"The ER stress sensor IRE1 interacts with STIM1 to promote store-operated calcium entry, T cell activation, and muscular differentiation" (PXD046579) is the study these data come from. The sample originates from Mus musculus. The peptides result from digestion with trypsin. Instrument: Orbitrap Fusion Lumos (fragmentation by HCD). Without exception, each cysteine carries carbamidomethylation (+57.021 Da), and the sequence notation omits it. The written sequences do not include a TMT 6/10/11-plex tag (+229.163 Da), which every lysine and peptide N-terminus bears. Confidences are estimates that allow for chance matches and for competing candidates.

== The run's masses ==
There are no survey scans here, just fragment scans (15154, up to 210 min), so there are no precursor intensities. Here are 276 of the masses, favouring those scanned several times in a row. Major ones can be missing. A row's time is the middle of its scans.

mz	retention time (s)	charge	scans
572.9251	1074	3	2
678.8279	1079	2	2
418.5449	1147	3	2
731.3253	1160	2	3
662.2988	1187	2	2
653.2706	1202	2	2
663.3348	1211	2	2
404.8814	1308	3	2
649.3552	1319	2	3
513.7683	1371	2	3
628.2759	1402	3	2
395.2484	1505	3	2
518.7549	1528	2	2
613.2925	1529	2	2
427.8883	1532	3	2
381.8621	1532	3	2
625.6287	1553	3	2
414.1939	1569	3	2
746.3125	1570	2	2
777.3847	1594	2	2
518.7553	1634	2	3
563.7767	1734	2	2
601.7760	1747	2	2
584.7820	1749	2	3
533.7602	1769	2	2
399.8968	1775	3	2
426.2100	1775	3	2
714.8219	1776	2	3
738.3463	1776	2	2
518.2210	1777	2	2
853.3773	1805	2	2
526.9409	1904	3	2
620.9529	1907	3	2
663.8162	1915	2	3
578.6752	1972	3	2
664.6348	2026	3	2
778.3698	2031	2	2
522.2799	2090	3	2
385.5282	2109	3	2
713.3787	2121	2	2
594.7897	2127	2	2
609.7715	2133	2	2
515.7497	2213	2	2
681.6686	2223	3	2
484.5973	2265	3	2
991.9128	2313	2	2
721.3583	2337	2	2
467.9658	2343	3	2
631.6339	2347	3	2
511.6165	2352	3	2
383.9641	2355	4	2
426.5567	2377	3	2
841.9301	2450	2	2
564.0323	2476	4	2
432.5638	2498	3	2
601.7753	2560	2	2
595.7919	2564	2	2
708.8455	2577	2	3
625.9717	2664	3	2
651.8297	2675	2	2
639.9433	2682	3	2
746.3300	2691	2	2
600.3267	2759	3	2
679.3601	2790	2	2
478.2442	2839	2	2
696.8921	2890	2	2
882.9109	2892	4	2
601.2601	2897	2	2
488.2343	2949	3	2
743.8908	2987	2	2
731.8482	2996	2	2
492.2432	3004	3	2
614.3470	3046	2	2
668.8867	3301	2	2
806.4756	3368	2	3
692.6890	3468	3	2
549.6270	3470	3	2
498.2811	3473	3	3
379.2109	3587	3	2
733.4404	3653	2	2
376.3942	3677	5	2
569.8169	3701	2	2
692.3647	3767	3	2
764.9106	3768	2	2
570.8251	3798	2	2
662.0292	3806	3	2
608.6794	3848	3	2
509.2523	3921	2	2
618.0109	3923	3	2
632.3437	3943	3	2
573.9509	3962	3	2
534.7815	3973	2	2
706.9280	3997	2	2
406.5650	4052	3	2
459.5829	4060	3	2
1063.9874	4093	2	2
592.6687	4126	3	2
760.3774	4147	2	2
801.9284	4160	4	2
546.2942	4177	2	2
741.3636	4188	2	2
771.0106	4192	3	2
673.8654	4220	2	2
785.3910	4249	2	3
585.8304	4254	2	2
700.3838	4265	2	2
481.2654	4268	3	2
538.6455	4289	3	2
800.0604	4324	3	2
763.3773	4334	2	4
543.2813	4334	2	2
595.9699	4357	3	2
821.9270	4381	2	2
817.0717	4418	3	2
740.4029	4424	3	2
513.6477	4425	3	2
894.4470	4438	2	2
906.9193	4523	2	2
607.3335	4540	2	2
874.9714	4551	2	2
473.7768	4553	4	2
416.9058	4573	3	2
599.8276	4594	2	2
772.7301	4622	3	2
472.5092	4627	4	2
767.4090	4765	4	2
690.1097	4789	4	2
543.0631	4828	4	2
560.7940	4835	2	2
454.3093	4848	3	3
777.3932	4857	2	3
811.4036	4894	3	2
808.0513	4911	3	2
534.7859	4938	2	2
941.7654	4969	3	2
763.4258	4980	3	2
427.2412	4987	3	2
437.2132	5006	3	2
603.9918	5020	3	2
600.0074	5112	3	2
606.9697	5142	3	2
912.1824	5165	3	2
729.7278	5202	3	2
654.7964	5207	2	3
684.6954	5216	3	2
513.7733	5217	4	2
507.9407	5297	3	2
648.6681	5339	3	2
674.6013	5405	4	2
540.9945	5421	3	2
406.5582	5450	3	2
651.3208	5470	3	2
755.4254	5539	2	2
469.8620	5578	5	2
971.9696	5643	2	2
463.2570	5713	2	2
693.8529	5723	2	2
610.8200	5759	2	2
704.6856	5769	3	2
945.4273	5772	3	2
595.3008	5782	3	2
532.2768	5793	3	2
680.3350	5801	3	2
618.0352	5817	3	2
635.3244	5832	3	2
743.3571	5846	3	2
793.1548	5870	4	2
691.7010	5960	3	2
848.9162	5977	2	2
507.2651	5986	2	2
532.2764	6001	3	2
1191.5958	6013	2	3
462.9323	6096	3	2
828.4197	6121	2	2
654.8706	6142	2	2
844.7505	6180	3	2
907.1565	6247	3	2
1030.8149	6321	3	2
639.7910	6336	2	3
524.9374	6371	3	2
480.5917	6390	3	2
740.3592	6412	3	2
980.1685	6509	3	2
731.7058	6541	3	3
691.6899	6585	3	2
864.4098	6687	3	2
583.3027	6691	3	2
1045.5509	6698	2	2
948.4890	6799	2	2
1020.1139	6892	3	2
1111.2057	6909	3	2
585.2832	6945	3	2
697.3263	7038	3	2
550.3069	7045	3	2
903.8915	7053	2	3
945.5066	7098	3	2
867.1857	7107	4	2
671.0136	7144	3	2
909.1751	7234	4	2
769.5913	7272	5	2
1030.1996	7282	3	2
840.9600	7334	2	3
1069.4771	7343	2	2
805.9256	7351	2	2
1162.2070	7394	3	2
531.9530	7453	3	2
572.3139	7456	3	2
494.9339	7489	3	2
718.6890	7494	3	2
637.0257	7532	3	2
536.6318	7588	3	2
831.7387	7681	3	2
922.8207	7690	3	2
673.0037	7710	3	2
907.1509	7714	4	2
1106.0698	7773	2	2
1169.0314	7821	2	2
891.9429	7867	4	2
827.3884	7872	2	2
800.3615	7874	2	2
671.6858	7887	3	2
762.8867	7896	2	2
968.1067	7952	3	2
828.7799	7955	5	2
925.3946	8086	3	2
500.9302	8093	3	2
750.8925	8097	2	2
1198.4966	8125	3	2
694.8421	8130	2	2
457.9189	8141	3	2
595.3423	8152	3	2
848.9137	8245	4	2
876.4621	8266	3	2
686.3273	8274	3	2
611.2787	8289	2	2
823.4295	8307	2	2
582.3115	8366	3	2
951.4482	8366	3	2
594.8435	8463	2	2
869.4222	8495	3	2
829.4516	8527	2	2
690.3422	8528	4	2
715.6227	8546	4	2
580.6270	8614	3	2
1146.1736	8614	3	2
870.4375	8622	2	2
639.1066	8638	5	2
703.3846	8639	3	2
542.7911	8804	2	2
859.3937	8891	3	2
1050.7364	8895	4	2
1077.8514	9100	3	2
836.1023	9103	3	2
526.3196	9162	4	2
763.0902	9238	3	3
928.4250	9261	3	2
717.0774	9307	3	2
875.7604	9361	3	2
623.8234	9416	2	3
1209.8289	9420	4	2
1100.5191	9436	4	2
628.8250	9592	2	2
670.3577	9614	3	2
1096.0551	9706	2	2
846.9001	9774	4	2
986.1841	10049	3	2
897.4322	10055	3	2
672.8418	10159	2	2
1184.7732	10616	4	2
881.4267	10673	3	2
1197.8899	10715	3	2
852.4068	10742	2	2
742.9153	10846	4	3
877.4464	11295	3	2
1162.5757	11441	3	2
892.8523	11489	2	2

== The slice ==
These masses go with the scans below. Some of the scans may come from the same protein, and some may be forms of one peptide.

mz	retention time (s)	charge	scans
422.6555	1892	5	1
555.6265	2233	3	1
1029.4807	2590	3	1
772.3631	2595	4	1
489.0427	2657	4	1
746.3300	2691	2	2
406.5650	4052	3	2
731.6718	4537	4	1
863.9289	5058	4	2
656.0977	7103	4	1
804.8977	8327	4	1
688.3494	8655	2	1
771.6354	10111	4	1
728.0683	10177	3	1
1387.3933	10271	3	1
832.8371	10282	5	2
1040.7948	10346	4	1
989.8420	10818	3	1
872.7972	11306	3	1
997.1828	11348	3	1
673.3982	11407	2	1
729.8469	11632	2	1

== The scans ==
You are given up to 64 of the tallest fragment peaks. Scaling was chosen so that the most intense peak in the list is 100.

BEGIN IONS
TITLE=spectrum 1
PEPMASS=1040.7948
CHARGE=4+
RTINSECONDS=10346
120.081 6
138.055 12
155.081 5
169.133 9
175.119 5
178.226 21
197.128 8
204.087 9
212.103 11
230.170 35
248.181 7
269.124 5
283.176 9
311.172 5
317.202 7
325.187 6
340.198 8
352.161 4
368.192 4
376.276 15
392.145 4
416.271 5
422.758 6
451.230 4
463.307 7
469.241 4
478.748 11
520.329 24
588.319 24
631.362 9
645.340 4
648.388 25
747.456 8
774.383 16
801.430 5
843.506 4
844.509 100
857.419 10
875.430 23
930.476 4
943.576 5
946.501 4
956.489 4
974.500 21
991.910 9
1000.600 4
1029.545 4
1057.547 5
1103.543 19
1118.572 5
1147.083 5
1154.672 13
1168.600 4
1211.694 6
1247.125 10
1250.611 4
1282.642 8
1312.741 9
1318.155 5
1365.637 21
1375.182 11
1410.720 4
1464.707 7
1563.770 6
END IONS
Hits:
  SVGDGETVEFDVVEGEKGAEAANVTGPGGVPVQGSK (confidence 99%)
Protein: Y-box-binding protein 1 (Ybx1, P62960)
Fragment assignments:
- imm F, 120.08
- int(GP), 155.08
- int(VP-CO), 169.13
- int(VP), 197.13
- int(GPG), 212.10
- intact tag, 230.17
- int(GPGG), 269.12
- int(PGGV), 311.17
- b1, 317.20
- int(PVQ), 325.19
- y1, 376.28
- int(EFD), 392.15
- b2, 416.27
- y6 2+, 422.76
- y2, 463.31
- int(PVQGS), 469.24
- y3, 520.33
- b4, 588.32
- y4-NH3, 631.36
- b5, 645.34
- y4, 648.39
- y5, 747.46
- b6, 774.38
- y6, 844.51
- b7-H2O, 857.42
- b7, 875.43
- y7, 943.58
- a8, 946.50
- b8-H2O, 956.49
- b8, 974.50
- y8, 1000.60
- b9, 1103.54
- b17 2+, 1118.57
- b18 2+, 1147.08
- y10, 1154.67
- y11, 1211.69
- b20 2+, 1247.13
- b10, 1250.61
- b21 2+, 1282.64
- y12, 1312.74
- b22 2+, 1318.16
- b11, 1365.64
- b23 2+, 1375.18
- b12, 1464.71
- b13, 1563.77

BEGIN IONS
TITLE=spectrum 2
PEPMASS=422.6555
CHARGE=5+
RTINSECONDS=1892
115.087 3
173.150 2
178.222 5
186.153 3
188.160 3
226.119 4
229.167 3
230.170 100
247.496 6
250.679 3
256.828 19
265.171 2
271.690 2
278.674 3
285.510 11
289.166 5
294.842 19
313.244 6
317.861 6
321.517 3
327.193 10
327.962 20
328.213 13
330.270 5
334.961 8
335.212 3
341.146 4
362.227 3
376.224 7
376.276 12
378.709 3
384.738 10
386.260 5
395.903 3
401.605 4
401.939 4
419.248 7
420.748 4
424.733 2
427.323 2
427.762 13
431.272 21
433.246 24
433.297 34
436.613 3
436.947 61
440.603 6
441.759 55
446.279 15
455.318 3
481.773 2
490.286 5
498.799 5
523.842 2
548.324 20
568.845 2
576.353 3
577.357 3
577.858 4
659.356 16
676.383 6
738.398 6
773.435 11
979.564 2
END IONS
Hits:
  RRPENPKPQDGK (confidence 99%)
Protein: Y-box-binding protein 1 (Ybx1, P62960)
Fragment assignments:
- int(PQ), 226.12
- intact tag, 230.17
- b4 3+, 256.83
- b2 2+, 271.69
- b5 3+, 294.84
- b6 3+, 327.19
- int(PEN), 341.15
- b4-NH3 2+, 376.22
- y1, 376.28
- y5-NH3 2+, 378.71
- b4 2+, 384.74
- precursor-NH3 5+, 419.25
- int(PK-CO), 427.32
- b5-NH3 2+, 433.25
- y2, 433.30
- b5 2+, 441.76
- b7 3+, 446.28
- int(PK), 455.32
- b6-NH3 2+, 481.77
- b6 2+, 490.29
- y3, 548.32
- y4-NH3, 659.36
- y4, 676.38
- y5, 773.44
- b6, 979.56

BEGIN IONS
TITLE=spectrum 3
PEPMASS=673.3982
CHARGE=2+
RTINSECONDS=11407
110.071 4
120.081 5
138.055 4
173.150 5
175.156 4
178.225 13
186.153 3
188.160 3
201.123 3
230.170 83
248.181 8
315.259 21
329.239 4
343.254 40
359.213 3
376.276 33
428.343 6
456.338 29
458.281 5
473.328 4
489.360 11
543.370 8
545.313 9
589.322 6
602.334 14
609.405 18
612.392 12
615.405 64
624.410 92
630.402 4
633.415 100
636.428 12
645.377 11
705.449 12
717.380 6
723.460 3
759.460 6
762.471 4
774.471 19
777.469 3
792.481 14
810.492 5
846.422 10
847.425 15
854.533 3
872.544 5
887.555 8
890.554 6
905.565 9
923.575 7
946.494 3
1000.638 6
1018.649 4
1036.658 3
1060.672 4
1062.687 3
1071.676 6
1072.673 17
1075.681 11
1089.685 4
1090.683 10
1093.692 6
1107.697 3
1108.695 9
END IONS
Hits:
  LLSS(ph)FLK (confidence 85%)
  LISS(ph)FLK (confidence 10%)
These differ only by I and L, which have the same mass.
Protein: Protein 4.1 (Epb41, P48193) (or a close relative)
Fragment assignments, taking the likeliest candidate:
- imm F, 120.08
- intact tag, 230.17
- a1, 315.26
- b1, 343.25
- y1, 376.28
- a2, 428.34
- b2, 456.34
- y2, 489.36
- b3, 543.37
- b4-H3PO4, 612.39
- precursor-H3PO4 2+, 624.41
- y3, 636.43
- y4-H3PO4, 705.45
- b5-H3PO4, 759.46
- y5-H3PO4, 792.48
- b6-H3PO4, 872.54
- y6-H3PO4, 905.57

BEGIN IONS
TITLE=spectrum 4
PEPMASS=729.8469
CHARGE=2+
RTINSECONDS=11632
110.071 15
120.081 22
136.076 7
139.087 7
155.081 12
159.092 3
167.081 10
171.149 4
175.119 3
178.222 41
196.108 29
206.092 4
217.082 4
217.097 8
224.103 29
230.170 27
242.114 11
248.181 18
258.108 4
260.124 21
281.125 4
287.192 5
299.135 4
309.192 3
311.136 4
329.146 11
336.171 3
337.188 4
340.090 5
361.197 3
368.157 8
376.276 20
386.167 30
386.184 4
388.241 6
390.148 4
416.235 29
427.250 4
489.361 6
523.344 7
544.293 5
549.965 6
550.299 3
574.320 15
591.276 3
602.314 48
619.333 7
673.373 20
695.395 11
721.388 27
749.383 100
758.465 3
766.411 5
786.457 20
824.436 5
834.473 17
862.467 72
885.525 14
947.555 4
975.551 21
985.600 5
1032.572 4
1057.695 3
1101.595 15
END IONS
Hits:
  GEWFLLGS(ph)PGS (confidence 99%)
Protein: MMS19 nucleotide excision repair protein homolog (Mms19, Q9D071)
Fragment assignments:
- imm F, 120.08
- int(PG), 155.08
- imm W, 159.09
- intact tag, 230.17
- y3-H2O, 242.11
- y3, 260.12
- b1, 287.19
- y4-H3PO4, 329.15
- y5-H3PO4, 386.17
- a2, 388.24
- b2, 416.24
- a3, 574.32
- b3, 602.31
- a4, 721.39
- b4, 749.38
- a5, 834.47
- b5, 862.47
- a6, 947.56
- b6, 975.55
- b7, 1032.57
- b8-H3PO4, 1101.60

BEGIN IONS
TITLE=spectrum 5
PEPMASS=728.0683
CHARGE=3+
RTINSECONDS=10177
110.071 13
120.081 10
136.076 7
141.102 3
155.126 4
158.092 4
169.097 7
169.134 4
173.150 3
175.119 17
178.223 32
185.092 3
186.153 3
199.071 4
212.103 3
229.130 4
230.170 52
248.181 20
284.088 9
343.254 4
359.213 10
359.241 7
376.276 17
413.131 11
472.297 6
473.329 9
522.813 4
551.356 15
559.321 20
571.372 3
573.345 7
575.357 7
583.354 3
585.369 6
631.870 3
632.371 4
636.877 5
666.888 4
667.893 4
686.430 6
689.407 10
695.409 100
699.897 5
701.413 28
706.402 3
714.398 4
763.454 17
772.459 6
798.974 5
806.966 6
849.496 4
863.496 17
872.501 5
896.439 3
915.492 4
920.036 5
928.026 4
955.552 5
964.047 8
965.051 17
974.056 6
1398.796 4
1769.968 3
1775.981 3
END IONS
Hits:
  ELTIGS(ph)KLQDAEIAR (confidence 99%)
Protein: Protein S100-A6 (S100a6, P14069)
Fragment assignments:
- y1-NH3, 158.09
- y1, 175.12
- y2-NH3, 229.13
- intact tag, 230.17
- b1, 359.21
- y3, 359.24
- b2, 472.30
- y5, 559.32
- b3, 573.35
- b7-H3PO4 2+, 585.37
- y9 2+, 636.88
- b4, 686.43
- precursor-H3PO4 3+, 695.41
- y11-H3PO4 2+, 699.90
- b10-H3PO4 2+, 763.45
- b11-H3PO4 2+, 798.97
- y13-H3PO4 2+, 806.97
- b12-H3PO4 2+, 863.50
- y8, 915.49
- b13-H3PO4 2+, 920.04
- b14-H3PO4 2+, 955.55
- y11-H3PO4, 1398.80

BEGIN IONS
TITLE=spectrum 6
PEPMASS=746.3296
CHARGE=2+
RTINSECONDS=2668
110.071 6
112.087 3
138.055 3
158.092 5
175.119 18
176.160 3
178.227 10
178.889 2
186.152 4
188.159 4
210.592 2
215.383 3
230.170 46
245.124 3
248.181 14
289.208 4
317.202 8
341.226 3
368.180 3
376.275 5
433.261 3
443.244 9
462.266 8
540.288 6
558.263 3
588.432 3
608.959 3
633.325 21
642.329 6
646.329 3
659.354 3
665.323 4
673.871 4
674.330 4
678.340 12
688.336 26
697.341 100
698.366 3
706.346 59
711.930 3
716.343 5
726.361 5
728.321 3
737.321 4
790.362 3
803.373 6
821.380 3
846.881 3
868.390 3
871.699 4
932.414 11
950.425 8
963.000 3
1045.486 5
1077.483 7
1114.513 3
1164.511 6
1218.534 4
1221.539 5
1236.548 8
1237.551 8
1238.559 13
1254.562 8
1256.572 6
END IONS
Hits:
  SGS(ph)GSESELSSR (confidence 75%)
  SGSGS(ph)ESELSSR (confidence 20%)
Same sequence; the site is what is uncertain.
Protein: Segment polarity protein dishevelled homolog DVL-2 (Dvl2, Q60838)
Fragment assignments, taking the likeliest candidate:
- imm R-NH3, 112.09
- y1-NH3, 158.09
- y1, 175.12
- intact tag, 230.17
- y2-NH3, 245.12
- a1, 289.21
- b1, 317.20
- b3-H3PO4, 443.24
- y4, 462.27
- y6, 678.34
- precursor-H3PO4 2+, 697.34
- b6-H3PO4, 716.34
- precursor-H2O 2+, 737.32
- y7-NH3, 790.36
- b7-H3PO4, 803.37
- b8-H3PO4, 932.41
- b9-H3PO4, 1045.49
- y11-H3PO4, 1077.48

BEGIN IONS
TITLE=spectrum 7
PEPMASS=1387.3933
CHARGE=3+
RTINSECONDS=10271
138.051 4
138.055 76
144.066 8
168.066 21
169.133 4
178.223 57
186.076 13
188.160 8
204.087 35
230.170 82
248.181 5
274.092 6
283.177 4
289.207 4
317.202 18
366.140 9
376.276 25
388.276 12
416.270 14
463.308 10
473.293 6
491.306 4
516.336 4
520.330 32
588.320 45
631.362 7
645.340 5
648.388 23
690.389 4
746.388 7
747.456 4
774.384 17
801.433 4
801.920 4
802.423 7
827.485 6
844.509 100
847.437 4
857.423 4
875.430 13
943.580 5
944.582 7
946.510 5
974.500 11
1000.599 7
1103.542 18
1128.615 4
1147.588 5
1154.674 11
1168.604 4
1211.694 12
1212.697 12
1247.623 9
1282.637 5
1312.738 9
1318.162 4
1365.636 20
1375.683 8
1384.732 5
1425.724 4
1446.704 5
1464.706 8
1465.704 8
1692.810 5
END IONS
Same neutral mass as scan 1, in a different charge state. Recurring here: that scan's y4, y5, y6, y7, y8, y10, y11 and y12.
Hits:
  SVGDGETVEFDVVEGEKGAEAANVTGPGGVPVQGSK (confidence 99%)
Protein: Y-box-binding protein 1 (Ybx1, P62960)
Fragment assignments:
- intact tag, 230.17
- a1, 289.21
- b1, 317.20
- y1, 376.28
- a2, 388.28
- b2, 416.27
- y2, 463.31
- b3, 473.29
- y3, 520.33
- b4, 588.32
- y4-NH3, 631.36
- b5, 645.34
- y4, 648.39
- a6, 746.39
- y5, 747.46
- b6, 774.38
- y6-NH3, 827.49
- y6, 844.51
- a7, 847.44
- b7-H2O, 857.42
- b7, 875.43
- y7, 943.58
- a8, 946.51
- b8, 974.50
- y8, 1000.60
- b9, 1103.54
- y10, 1154.67
- y11, 1211.69
- y11 iso1, 1212.70
- b21 2+, 1282.64
- y12, 1312.74
- b22 2+, 1318.16
- b11, 1365.64
- b12-H2O, 1446.70
- b12, 1464.71
- b12 iso1, 1465.70
- b14, 1692.81

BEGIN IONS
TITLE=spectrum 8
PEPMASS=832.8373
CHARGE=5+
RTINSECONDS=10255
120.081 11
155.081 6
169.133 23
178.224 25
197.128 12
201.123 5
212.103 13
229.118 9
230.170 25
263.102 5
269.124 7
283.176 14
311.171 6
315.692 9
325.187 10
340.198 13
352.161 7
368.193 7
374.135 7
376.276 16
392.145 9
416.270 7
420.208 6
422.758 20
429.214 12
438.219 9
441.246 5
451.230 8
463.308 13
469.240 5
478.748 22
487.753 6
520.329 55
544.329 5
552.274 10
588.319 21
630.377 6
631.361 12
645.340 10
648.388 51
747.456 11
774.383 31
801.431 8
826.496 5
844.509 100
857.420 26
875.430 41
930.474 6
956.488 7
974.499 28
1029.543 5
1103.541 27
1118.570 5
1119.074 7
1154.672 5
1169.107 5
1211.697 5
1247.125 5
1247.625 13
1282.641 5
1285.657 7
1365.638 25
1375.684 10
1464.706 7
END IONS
Same neutral mass as scan 1, at another charge, but 2 min earlier. Recurring here: that scan's y2, y3, y4, y5, y6, y6 2+, y10 and y11.
Hits:
  SVGDGETVEFDVVEGEKGAEAANVTGPGGVPVQGSK (confidence 99%)
Protein: Y-box-binding protein 1 (Ybx1, P62960)
Fragment assignments:
- imm F, 120.08
- int(GP), 155.08
- int(VP-CO), 169.13
- int(VP), 197.13
- int(TV), 201.12
- int(GPG), 212.10
- int(VE), 229.12
- intact tag, 230.17
- int(FD), 263.10
- int(GPGG), 269.12
- int(PGGV), 311.17
- y4-H2O 2+, 315.69
- int(PVQ), 325.19
- int(EFD-H2O), 374.14
- y1, 376.28
- int(EFD), 392.15
- b2, 416.27
- y6 2+, 422.76
- y2, 463.31
- int(PVQGS), 469.24
- y3, 520.33
- int(GEK), 544.33
- b4, 588.32
- y4-H2O, 630.38
- y4-NH3, 631.36
- b5, 645.34
- y4, 648.39
- y5, 747.46
- b6, 774.38
- y6-H2O, 826.50
- y6, 844.51
- b7-H2O, 857.42
- b7, 875.43
- b8-H2O, 956.49
- b8, 974.50
- b9, 1103.54
- b17 2+, 1118.57
- b17 2+ iso1, 1119.07
- y10, 1154.67
- y11, 1211.70
- b20 2+, 1247.13
- b20 2+ iso1, 1247.63
- b21 2+, 1282.64
- b11, 1365.64
- b12, 1464.71

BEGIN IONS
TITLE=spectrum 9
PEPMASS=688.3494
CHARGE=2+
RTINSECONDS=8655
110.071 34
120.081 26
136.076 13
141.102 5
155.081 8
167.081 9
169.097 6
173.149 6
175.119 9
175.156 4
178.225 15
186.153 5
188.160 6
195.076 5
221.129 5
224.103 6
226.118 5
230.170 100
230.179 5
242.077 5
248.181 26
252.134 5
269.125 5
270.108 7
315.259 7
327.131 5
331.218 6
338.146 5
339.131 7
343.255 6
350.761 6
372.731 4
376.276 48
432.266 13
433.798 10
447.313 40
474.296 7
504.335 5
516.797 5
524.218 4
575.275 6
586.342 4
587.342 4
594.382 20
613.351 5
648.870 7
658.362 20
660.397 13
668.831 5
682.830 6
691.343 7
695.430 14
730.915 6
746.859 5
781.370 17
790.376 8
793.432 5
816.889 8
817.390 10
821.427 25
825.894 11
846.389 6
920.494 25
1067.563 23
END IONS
Hits: no peptide assigned

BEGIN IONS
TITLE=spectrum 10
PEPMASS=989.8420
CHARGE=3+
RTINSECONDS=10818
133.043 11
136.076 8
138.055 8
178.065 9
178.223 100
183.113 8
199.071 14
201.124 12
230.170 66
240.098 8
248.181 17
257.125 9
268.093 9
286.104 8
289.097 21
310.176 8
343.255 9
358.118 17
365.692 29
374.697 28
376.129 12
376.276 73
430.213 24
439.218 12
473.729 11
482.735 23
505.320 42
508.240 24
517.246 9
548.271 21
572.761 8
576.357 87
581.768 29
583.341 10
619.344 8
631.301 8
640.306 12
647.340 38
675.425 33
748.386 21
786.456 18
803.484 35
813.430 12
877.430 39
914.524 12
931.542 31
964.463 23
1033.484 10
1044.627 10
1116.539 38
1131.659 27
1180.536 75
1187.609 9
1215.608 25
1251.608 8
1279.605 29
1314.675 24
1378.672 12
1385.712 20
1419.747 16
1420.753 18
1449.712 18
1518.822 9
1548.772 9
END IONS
Hits:
  GNM(ox)VTESSEVVAVCQSLQQVAEK (confidence 99%)
Protein: MMS19 nucleotide excision repair protein homolog (Mms19, Q9D071)
Fragment assignments:
- imm C(cam), 133.04
- int(VT-H2O), 183.11
- int(VT), 201.12
- intact tag, 230.17
- int(QQ), 257.13
- int(CQ), 289.10
- int(CQS-H2O), 358.12
- int(CQS), 376.13
- y1, 376.28
- int(VAVC), 430.21
- y2, 505.32
- b3, 548.27
- y3, 576.36
- b4-CH4SO, 583.34
- a4, 619.34
- b4, 647.34
- y4, 675.43
- b5, 748.39
- y5-NH3, 786.46
- y5, 803.48
- b6-CH4SO, 813.43
- b6, 877.43
- y6-NH3, 914.52
- y6, 931.54
- b7, 964.46
- b8-H2O, 1033.48
- y7, 1044.63
- b9-CH4SO, 1116.54
- y8, 1131.66
- b9, 1180.54
- b10-CH4SO, 1215.61
- a10, 1251.61
- b10, 1279.61
- b11-CH4SO, 1314.68
- b11, 1378.67
- b12-CH4SO, 1385.71
- y10, 1419.75
- y10 iso1, 1420.75
- b12, 1449.71
- y11, 1518.82
- b13, 1548.77

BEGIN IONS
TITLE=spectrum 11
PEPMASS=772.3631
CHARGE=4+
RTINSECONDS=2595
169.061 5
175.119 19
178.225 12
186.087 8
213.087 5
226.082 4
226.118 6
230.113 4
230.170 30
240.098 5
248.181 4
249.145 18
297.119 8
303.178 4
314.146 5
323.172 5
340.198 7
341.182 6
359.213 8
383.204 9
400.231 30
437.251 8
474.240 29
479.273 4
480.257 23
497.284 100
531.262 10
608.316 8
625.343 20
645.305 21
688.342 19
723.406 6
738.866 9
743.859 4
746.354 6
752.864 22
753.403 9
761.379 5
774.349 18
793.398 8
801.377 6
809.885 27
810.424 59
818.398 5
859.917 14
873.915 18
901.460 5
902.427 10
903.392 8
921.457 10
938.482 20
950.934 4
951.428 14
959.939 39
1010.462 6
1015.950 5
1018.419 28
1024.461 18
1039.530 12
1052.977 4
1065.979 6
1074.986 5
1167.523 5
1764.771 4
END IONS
Hits:
  EDGNEEDKENQGDETQGQQPPQR (confidence 99%)
Protein: Y-box-binding protein 1 (Ybx1, P62960)
Fragment assignments:
- y1, 175.12
- int(QG), 186.09
- int(QP), 226.12
- int(TQ), 230.11
- intact tag, 230.17
- y4 2+, 249.15
- y2, 303.18
- int(QGQ), 314.15
- int(QPP), 323.17
- b1, 359.21
- y3-NH3, 383.20
- y3, 400.23
- b2, 474.24
- y4-H2O, 479.27
- y4-NH3, 480.26
- y4, 497.28
- b3, 531.26
- y5-NH3, 608.32
- y5, 625.34
- b4, 645.31
- b8 2+, 688.34
- b9-H2O 2+, 743.86
- a5, 746.35
- b9 2+, 752.86
- y6, 753.40
- b5, 774.35
- y7-NH3, 793.40
- b10-NH3 2+, 801.38
- b10 2+, 809.89
- y7, 810.42
- b11 2+, 873.92
- b12 2+, 902.43
- b6, 903.39
- y8-NH3, 921.46
- y8, 938.48
- b13-H2O 2+, 950.93
- b13-NH3 2+, 951.43
- b13 2+, 959.94
- b14-NH3 2+, 1015.95
- b7, 1018.42
- b14 2+, 1024.46
- y9, 1039.53
- b15-H2O 2+, 1065.98
- b15 2+, 1074.99
- b17 2+, 1167.52

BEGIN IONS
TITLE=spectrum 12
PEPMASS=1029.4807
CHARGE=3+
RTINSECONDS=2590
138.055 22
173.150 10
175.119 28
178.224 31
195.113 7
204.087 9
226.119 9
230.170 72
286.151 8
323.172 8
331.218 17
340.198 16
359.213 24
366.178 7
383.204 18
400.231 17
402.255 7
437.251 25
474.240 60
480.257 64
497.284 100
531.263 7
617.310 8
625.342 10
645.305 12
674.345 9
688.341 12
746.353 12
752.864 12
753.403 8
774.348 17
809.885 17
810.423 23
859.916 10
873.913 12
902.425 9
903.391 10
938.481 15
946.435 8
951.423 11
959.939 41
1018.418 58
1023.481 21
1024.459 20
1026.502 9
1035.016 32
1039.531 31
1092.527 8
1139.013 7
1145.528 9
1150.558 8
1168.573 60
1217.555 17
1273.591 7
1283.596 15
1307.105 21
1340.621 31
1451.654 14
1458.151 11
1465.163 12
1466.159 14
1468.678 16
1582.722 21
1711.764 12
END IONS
Same neutral mass as scan 11, at another charge and at about the same time. Recurring here: scan 11's y1, y3, y4, y5, y6, y7, y8 and y9.
Hits:
  EDGNEEDKENQGDETQGQQPPQR (confidence 99%)
Protein: Y-box-binding protein 1 (Ybx1, P62960)
Fragment assignments:
- y1, 175.12
- int(PP), 195.11
- int(QP), 226.12
- intact tag, 230.17
- y2-NH3, 286.15
- int(QPP), 323.17
- a1, 331.22
- b1, 359.21
- y3-NH3, 383.20
- y3, 400.23
- b2, 474.24
- y4-NH3, 480.26
- y4, 497.28
- b3, 531.26
- a4, 617.31
- y5, 625.34
- b4, 645.31
- b8 2+, 688.34
- a5, 746.35
- b9 2+, 752.86
- y6, 753.40
- b5, 774.35
- b10 2+, 809.89
- y7, 810.42
- b11 2+, 873.91
- b12 2+, 902.43
- b6, 903.39
- y8, 938.48
- b13-NH3 2+, 951.42
- b13 2+, 959.94
- b7, 1018.42
- precursor-H2O 3+, 1023.48
- b14 2+, 1024.46
- y16-NH3 2+, 1026.50
- y16 2+, 1035.02
- y9, 1039.53
- y17 2+, 1092.53
- b16 2+, 1139.01
- y10-H2O, 1150.56
- y10, 1168.57
- y11, 1283.60
- y21 2+, 1307.11
- y12, 1340.62
- y13-NH3, 1451.65
- y13, 1468.68
- y14, 1582.72
- y15, 1711.76

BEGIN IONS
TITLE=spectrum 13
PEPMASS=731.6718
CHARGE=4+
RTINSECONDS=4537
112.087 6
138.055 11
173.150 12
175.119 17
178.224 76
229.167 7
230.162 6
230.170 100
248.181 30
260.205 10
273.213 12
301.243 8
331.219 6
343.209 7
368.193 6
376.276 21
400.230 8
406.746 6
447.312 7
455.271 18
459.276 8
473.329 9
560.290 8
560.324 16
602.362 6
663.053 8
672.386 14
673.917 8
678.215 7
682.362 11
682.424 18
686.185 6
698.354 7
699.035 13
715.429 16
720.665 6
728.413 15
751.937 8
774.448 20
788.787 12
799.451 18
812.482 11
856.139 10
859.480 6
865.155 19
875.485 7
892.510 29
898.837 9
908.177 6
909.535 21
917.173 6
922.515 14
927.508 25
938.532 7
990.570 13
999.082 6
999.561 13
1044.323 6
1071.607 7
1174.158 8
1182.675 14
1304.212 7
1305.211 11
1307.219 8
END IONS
Hits:
  TQTPAAQPVPRPVSQARPPPNQK (confidence 99%)
Protein: Parafibromin (Cdc73, Q8JZM7)
Fragment assignments:
- imm R-NH3, 112.09
- intact tag, 230.17
- b1, 331.22
- int(PAAQ), 368.19
- y1, 376.28
- y5 2+, 406.75
- y6 2+, 455.27
- b2, 459.28
- b3, 560.32
- b17 3+, 672.39
- y4, 715.43
- b5, 728.41
- y12 2+, 774.45
- y20 3+, 788.79
- b6, 799.45
- y5, 812.48
- y22 3+, 865.16
- y6-NH3, 892.51
- y6, 909.54
- b7, 927.51
- y16-NH3 2+, 990.57
- y16 2+, 999.08
- b17-NH3 2+, 999.56
- y20-NH3 2+, 1174.16
- y20 2+, 1182.68

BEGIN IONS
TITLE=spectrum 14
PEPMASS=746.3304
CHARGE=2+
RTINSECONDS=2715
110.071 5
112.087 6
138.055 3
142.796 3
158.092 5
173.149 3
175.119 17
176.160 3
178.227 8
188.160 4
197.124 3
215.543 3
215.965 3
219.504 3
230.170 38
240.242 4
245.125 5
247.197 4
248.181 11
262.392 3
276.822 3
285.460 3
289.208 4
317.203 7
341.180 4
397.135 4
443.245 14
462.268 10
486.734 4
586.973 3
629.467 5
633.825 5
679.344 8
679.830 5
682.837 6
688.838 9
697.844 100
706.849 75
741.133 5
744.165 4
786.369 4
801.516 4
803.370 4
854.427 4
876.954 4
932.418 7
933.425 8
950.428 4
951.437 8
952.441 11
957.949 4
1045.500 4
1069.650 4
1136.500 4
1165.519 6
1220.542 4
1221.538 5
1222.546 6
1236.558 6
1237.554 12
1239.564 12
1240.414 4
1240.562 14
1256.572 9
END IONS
Hits:
  SGS(ph)GSESELSSR (confidence 90%)
Protein: Segment polarity protein dishevelled homolog DVL-2 (Dvl2, Q60838)
Fragment assignments:
- imm R-NH3, 112.09
- y1-NH3, 158.09
- y1, 175.12
- intact tag, 230.17
- y2-NH3, 245.13
- a1, 289.21
- b1, 317.20
- b3-H3PO4, 443.25
- y4, 462.27
- b7-H3PO4, 803.37
- b8-H3PO4, 932.42
- y9-H2O, 933.43
- y9, 951.44
- b9-H3PO4, 1045.50

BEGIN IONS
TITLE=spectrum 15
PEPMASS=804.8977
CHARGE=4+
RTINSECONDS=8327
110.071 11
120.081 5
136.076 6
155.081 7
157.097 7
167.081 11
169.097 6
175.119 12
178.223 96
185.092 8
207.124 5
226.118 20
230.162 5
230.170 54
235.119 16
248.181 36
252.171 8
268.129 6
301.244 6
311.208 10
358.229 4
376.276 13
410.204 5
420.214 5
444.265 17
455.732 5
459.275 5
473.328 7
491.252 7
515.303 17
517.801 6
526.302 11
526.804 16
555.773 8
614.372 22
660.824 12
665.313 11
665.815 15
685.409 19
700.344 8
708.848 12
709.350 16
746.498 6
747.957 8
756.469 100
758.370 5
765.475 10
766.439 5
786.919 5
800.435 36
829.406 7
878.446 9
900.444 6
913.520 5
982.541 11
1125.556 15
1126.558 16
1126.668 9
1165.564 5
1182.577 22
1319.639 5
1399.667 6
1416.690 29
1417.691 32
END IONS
Hits:
  VDAVADLS(ph)PTPSPAGIPHGPQAAGNHFQR (confidence 65%)
  VDAVADLSPTPS(ph)PAGIPHGPQAAGNHFQR (confidence 15%)
  VDAVADLSPT(ph)PSPAGIPHGPQAAGNHFQR (confidence 15%)
Same sequence; the site is what is uncertain.
Protein: AT-rich interactive domain-containing protein 2 (Arid2, E9Q7E2)
Fragment assignments, taking the likeliest candidate:
- imm H, 110.07
- imm F, 120.08
- y1, 175.12
- int(PAG), 226.12
- intact tag, 230.17
- a1, 301.24
- int(PSPAG), 410.20
- b2, 444.27
- b3, 515.30
- b4, 614.37
- b5, 685.41
- y13 2+, 708.85
- y13 2+ iso1, 709.35
- y6, 758.37
- b6, 800.44
- y7, 829.41
- y8, 900.44
- b7, 913.52
- b8-H3PO4, 982.54
- y10, 1125.56
- y10 iso1, 1126.56
- y11, 1182.58
- y12, 1319.64
- y13-NH3, 1399.67
- y13, 1416.69
- y13 iso1, 1417.69

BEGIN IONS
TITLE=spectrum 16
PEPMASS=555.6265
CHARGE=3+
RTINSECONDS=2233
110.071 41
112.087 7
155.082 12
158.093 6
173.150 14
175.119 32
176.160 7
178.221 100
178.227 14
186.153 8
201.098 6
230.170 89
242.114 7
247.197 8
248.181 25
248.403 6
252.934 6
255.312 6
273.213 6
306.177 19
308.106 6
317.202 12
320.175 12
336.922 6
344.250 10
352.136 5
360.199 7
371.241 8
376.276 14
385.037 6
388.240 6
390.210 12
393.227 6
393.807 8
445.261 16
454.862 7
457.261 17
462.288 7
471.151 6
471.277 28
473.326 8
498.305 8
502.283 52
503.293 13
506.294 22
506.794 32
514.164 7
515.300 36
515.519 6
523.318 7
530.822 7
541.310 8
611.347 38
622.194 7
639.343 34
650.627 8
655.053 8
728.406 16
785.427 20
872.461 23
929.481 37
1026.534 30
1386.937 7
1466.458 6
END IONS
Hits:
  SAGGHPGSGPQLGTGR (confidence 99%)
Protein: PDZ domain-containing protein GIPC1 (Gipc1, Q9Z0G0)
Fragment assignments:
- imm H, 110.07
- imm R-NH3, 112.09
- y1-NH3, 158.09
- y1, 175.12
- intact tag, 230.17
- int(PGS), 242.11
- b1, 317.20
- b5 2+, 320.18
- b2, 388.24
- y4, 390.21
- b3, 445.26
- b4, 502.28
- y5, 503.29
- a5, 611.35
- b5, 639.34
- y7, 728.41
- y8, 785.43
- y9, 872.46
- y10, 929.48
- y11, 1026.53

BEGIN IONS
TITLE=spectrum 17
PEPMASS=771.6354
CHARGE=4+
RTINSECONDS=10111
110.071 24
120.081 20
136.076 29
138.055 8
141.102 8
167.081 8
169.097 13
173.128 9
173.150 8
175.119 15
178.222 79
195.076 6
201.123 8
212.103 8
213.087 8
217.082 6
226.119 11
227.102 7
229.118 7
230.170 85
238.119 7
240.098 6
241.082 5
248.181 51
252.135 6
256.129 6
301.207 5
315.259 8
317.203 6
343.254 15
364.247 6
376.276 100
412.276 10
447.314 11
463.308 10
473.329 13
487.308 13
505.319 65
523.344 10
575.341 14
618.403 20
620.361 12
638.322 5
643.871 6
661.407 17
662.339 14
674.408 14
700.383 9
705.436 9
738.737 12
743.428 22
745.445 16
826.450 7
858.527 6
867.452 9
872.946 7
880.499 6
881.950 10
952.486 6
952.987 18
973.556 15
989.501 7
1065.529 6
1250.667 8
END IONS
Hits: none found

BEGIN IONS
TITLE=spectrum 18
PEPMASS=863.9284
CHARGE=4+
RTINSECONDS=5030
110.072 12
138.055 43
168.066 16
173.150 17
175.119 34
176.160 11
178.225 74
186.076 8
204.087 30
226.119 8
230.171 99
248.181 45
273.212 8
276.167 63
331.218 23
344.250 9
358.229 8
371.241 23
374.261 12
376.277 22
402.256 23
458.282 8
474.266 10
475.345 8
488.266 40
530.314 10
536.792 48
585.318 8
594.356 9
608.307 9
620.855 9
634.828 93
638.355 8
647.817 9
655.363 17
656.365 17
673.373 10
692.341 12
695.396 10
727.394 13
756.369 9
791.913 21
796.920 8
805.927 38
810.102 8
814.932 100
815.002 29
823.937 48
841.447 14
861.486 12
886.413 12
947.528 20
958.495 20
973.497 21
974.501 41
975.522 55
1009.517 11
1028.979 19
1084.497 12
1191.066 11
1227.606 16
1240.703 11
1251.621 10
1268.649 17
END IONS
Hits:
  RPQYSNPPVQGEVMEGADNQGAGEQGRPVR (confidence 90%)
Protein: Y-box-binding protein 1 (Ybx1, P62960)
Fragment assignments:
- y1, 175.12
- intact tag, 230.17
- y3, 371.24
- b6 2+, 488.27
- b7 2+, 536.79
- b8 2+, 585.32
- b3-NH3, 594.36
- int(PPVQGE), 608.31
- y12 2+, 634.83
- y13 2+, 692.34
- y6-NH3, 695.40
- b11 2+, 727.39
- y15 2+, 756.37
- b12 2+, 791.91
- b13 2+, 841.45
- b5, 861.49
- y17 2+, 886.41
- a6, 947.53
- b6-NH3, 958.50
- b6, 975.52
- y10-NH3, 1009.52
- y20 2+, 1028.98
- y23 2+, 1191.07
- y12-NH3, 1251.62
- y12, 1268.65

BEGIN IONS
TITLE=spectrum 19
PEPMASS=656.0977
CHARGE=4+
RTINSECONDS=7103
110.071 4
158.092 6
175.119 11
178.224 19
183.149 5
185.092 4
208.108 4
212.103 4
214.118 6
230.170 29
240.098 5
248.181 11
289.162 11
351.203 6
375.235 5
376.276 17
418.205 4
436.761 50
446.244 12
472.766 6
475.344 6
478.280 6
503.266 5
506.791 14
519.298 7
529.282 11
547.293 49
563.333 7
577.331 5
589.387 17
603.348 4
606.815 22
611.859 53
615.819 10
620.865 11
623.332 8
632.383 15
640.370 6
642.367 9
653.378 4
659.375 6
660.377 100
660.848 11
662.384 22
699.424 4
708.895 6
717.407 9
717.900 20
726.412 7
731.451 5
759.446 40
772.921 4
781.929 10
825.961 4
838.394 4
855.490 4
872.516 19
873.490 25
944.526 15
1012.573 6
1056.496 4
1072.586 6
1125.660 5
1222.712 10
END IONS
Hits:
  SETLVNAQQTPLGT(ph)PKENR (confidence 99%)
Protein: Paralemmin-1 (Palm, Q9Z0P4)
Fragment assignments:
- y1-NH3, 158.09
- y1, 175.12
- int(VN), 214.12
- intact tag, 230.17
- y2, 289.16
- y3, 418.21
- y5 2+, 436.76
- b2, 446.24
- y6-H3PO4 2+, 478.28
- y7-H3PO4 2+, 506.79
- a3, 519.30
- b3-H2O, 529.28
- b3, 547.29
- y8-H3PO4 2+, 563.33
- y9-H3PO4 2+, 611.86
- a4, 632.38
- b4-H2O, 642.37
- b4, 660.38
- y9 2+, 660.85
- y10-H3PO4 2+, 662.38
- y11-H3PO4 2+, 726.41
- a5, 731.45
- b5, 759.45
- y13-H3PO4 2+, 825.96
- y5, 872.52
- b6, 873.49
- b7, 944.53
- y7-H3PO4, 1012.57
- b8, 1072.59
- y8-H3PO4, 1125.66
- y9-H3PO4, 1222.71

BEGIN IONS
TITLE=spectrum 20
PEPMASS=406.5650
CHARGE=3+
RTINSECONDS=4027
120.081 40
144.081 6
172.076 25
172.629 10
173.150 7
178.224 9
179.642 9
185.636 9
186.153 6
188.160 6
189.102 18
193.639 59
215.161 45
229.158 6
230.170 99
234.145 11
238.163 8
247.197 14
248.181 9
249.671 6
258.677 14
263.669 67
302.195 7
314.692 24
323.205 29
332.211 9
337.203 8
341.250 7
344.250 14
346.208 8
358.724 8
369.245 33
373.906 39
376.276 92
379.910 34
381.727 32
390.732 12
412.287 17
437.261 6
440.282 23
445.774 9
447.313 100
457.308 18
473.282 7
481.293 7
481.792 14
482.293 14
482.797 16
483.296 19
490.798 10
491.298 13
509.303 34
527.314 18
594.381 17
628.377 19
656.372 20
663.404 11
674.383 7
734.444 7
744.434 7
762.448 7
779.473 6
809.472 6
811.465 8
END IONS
Hits:
  RASAGEIER (confidence 65%)
  something unlisted (confidence 35%)
Protein: Seminal vesicle secretory protein 6 (Svs6, Q64356), if the peptide is right
Fragment assignments:
- b1 2+, 193.64
- b2 2+, 229.16
- intact tag, 230.17
- b3-H2O 2+, 263.67
- b2-NH3, 440.28
- b2, 457.31
- b3-NH3, 527.31

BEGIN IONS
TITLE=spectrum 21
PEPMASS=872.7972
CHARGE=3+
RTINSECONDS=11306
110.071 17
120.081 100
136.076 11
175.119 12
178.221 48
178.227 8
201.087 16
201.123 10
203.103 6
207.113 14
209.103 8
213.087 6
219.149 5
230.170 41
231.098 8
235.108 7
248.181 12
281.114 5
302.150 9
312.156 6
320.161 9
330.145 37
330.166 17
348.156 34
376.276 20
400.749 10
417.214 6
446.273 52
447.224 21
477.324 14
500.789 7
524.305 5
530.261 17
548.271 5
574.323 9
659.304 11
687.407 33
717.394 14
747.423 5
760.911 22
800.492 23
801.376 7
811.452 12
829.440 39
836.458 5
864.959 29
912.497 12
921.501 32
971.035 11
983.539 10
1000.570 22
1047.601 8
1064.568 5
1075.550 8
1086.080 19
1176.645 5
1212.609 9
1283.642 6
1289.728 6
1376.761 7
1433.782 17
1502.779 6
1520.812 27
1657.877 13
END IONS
Hits:
  ACLLIAEMSSAGSLATGNYTK (confidence 90%)
Protein: Uridine 5'-monophosphate synthase (Umps, P13439)
Fragment assignments:
- imm Y, 136.08
- intact tag, 230.17
- y1, 376.28
- y2, 477.32
- b3, 574.32
- b4, 687.41
- b5, 800.49
- y5, 811.45
- y6, 912.50
- y7, 983.54
- b7, 1000.57

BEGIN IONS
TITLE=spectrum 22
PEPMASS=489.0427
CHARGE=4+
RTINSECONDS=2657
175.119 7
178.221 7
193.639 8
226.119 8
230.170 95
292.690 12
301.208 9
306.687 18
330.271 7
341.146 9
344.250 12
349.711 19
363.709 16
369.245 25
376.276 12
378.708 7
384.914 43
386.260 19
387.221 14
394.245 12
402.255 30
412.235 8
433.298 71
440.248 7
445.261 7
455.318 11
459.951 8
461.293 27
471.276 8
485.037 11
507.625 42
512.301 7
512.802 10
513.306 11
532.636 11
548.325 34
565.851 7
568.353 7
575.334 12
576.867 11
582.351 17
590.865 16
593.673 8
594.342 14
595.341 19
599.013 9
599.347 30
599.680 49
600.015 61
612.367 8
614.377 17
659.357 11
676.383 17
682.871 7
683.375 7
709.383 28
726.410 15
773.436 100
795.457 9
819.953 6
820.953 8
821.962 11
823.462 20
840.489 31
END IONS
Compared with scan 2, this peptide measures about 156.10 Da lighter. The peaks in common include scan 2's y1, y2, y3, y4 and y5. Moved by the same mass, divided by the ion's charge: scan 2's b2 2+ to 193.64 (b1 2+ here), b4 2+ to 306.69 (b3 2+ here), b5 2+ to 363.71 (b4 2+ here), b6 to 823.46 (b5 here), b6 2+ to 412.24 (b5 2+ here).
Hits:
  RPENPKPQDGK (confidence 99%)
Protein: Y-box-binding protein 1 (Ybx1, P62960)
Fragment assignments:
- b1 2+, 193.64
- int(PQ), 226.12
- intact tag, 230.17
- b3 2+, 306.69
- int(PEN), 341.15
- b4 2+, 363.71
- y1, 376.28
- y5-NH3 2+, 378.71
- y5 2+, 387.22
- b6 3+, 394.25
- b5 2+, 412.24
- y2, 433.30
- int(PK), 455.32
- b9 3+, 507.63
- y3, 548.33
- y6 2+, 565.85
- b6-NH3 2+, 582.35
- b6 2+, 590.87
- b3-NH3, 595.34
- b3, 612.37
- y7 2+, 614.38
- y4-NH3, 659.36
- y4, 676.38
- b4-NH3, 709.38
- b4, 726.41
- y5, 773.44
- int(PENPK), 795.46
- b5, 823.46

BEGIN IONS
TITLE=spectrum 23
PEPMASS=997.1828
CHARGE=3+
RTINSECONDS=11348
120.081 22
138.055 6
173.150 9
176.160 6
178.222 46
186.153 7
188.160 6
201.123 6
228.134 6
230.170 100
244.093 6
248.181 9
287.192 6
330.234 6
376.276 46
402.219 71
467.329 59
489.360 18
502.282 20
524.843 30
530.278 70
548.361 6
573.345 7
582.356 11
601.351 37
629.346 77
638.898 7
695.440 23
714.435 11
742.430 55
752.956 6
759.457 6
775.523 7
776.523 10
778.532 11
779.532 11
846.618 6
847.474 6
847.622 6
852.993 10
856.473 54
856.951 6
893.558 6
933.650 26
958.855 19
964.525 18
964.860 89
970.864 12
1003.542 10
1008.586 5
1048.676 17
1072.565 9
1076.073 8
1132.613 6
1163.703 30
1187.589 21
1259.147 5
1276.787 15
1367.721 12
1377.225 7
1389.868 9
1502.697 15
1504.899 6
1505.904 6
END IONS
Hits:
  GDQVLNFS(ph)DAEDLIDDSKLK (confidence 99%)
Protein: Microspherule protein 1 (Mcrs1, Q99L90)
Fragment assignments:
- imm F, 120.08
- int(QV), 228.13
- intact tag, 230.17
- int(DQ), 244.09
- b1, 287.19
- y1, 376.28
- b2, 402.22
- y4 2+, 467.33
- y2, 489.36
- a3, 502.28
- y5 2+, 524.84
- b3, 530.28
- y6-H2O 2+, 573.35
- y6 2+, 582.36
- a4, 601.35
- b4, 629.35
- y7 2+, 638.90
- y8 2+, 695.44
- a5, 714.44
- b5, 742.43
- y9 2+, 752.96
- y3, 846.62
- y3 iso1, 847.62
- y11 2+, 852.99
- b6, 856.47
- y4, 933.65
- precursor-H3PO4 3+, 964.53
- b7, 1003.54
- y5, 1048.68
- b8-H3PO4, 1072.57
- y6, 1163.70
- b9-H3PO4, 1187.59
- y7, 1276.79
- y8, 1389.87
- b12-H3PO4, 1502.70
- y9, 1504.90
- y9 iso1, 1505.90

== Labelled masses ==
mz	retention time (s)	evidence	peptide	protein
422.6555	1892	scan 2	RRPENPKPQDGK	Ybx1
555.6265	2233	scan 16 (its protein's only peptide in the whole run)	SAGGHPGSGPQLGTGR	Gipc1 (rests on one peptide)
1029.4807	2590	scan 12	EDGNEEDKENQGDETQGQQPPQR	Ybx1
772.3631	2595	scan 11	EDGNEEDKENQGDETQGQQPPQR	Ybx1
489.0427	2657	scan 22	RPENPKPQDGK	Ybx1
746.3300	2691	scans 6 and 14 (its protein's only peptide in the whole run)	SGS(ph)GSESELSSR	Dvl2 (rests on one peptide)
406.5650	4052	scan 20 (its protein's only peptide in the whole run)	RASAGEIER (uncertain)	Svs6, if the peptide is right (rests on one peptide)
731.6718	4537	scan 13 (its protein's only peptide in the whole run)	TQTPAAQPVPRPVSQARPPPNQK	Cdc73 (rests on one peptide)
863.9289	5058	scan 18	RPQYSNPPVQGEVMEGADNQGAGEQGRPVR	Ybx1
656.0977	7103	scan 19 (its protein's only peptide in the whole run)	SETLVNAQQTPLGT(ph)PKENR	Palm (rests on one peptide)
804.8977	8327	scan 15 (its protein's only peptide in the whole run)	VDAVADLS(ph)PTPSPAGIPHGPQAAGNHFQR (site uncertain)	Arid2 (rests on one peptide)
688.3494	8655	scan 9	unassigned	-
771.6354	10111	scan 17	unassigned	-
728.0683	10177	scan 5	ELTIGS(ph)KLQDAEIAR	S100a6
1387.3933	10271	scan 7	SVGDGETVEFDVVEGEKGAEAANVTGPGGVPVQGSK	Ybx1
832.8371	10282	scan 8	SVGDGETVEFDVVEGEKGAEAANVTGPGGVPVQGSK	Ybx1
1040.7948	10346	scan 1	SVGDGETVEFDVVEGEKGAEAANVTGPGGVPVQGSK	Ybx1
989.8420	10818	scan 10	GNM(ox)VTESSEVVAVCQSLQQVAEK	Mms19
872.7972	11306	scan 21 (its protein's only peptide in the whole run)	ACLLIAEMSSAGSLATGNYTK	Umps (rests on one peptide)
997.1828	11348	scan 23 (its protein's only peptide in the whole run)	GDQVLNFS(ph)DAEDLIDDSKLK	Mcrs1 (rests on one peptide)
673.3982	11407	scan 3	LLSS(ph)FLK	Epb41 (or a close relative)
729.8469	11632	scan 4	GEWFLLGS(ph)PGS	Mms19

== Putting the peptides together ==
- Scans 1, 2, 7, 8, 11, 12, 18 and 22: 5 peptides of Y-box-binding protein 1 (Ybx1, P62960). These scans cover residues 100-135, 203-232, 255-277 and 288-299 of its 322 residues.
- Scans 4 and 10: 2 peptides of MMS19 nucleotide excision repair protein homolog (Mms19, Q9D071). These scans cover residues 587-609 and 1021-1031 of its 1031 residues.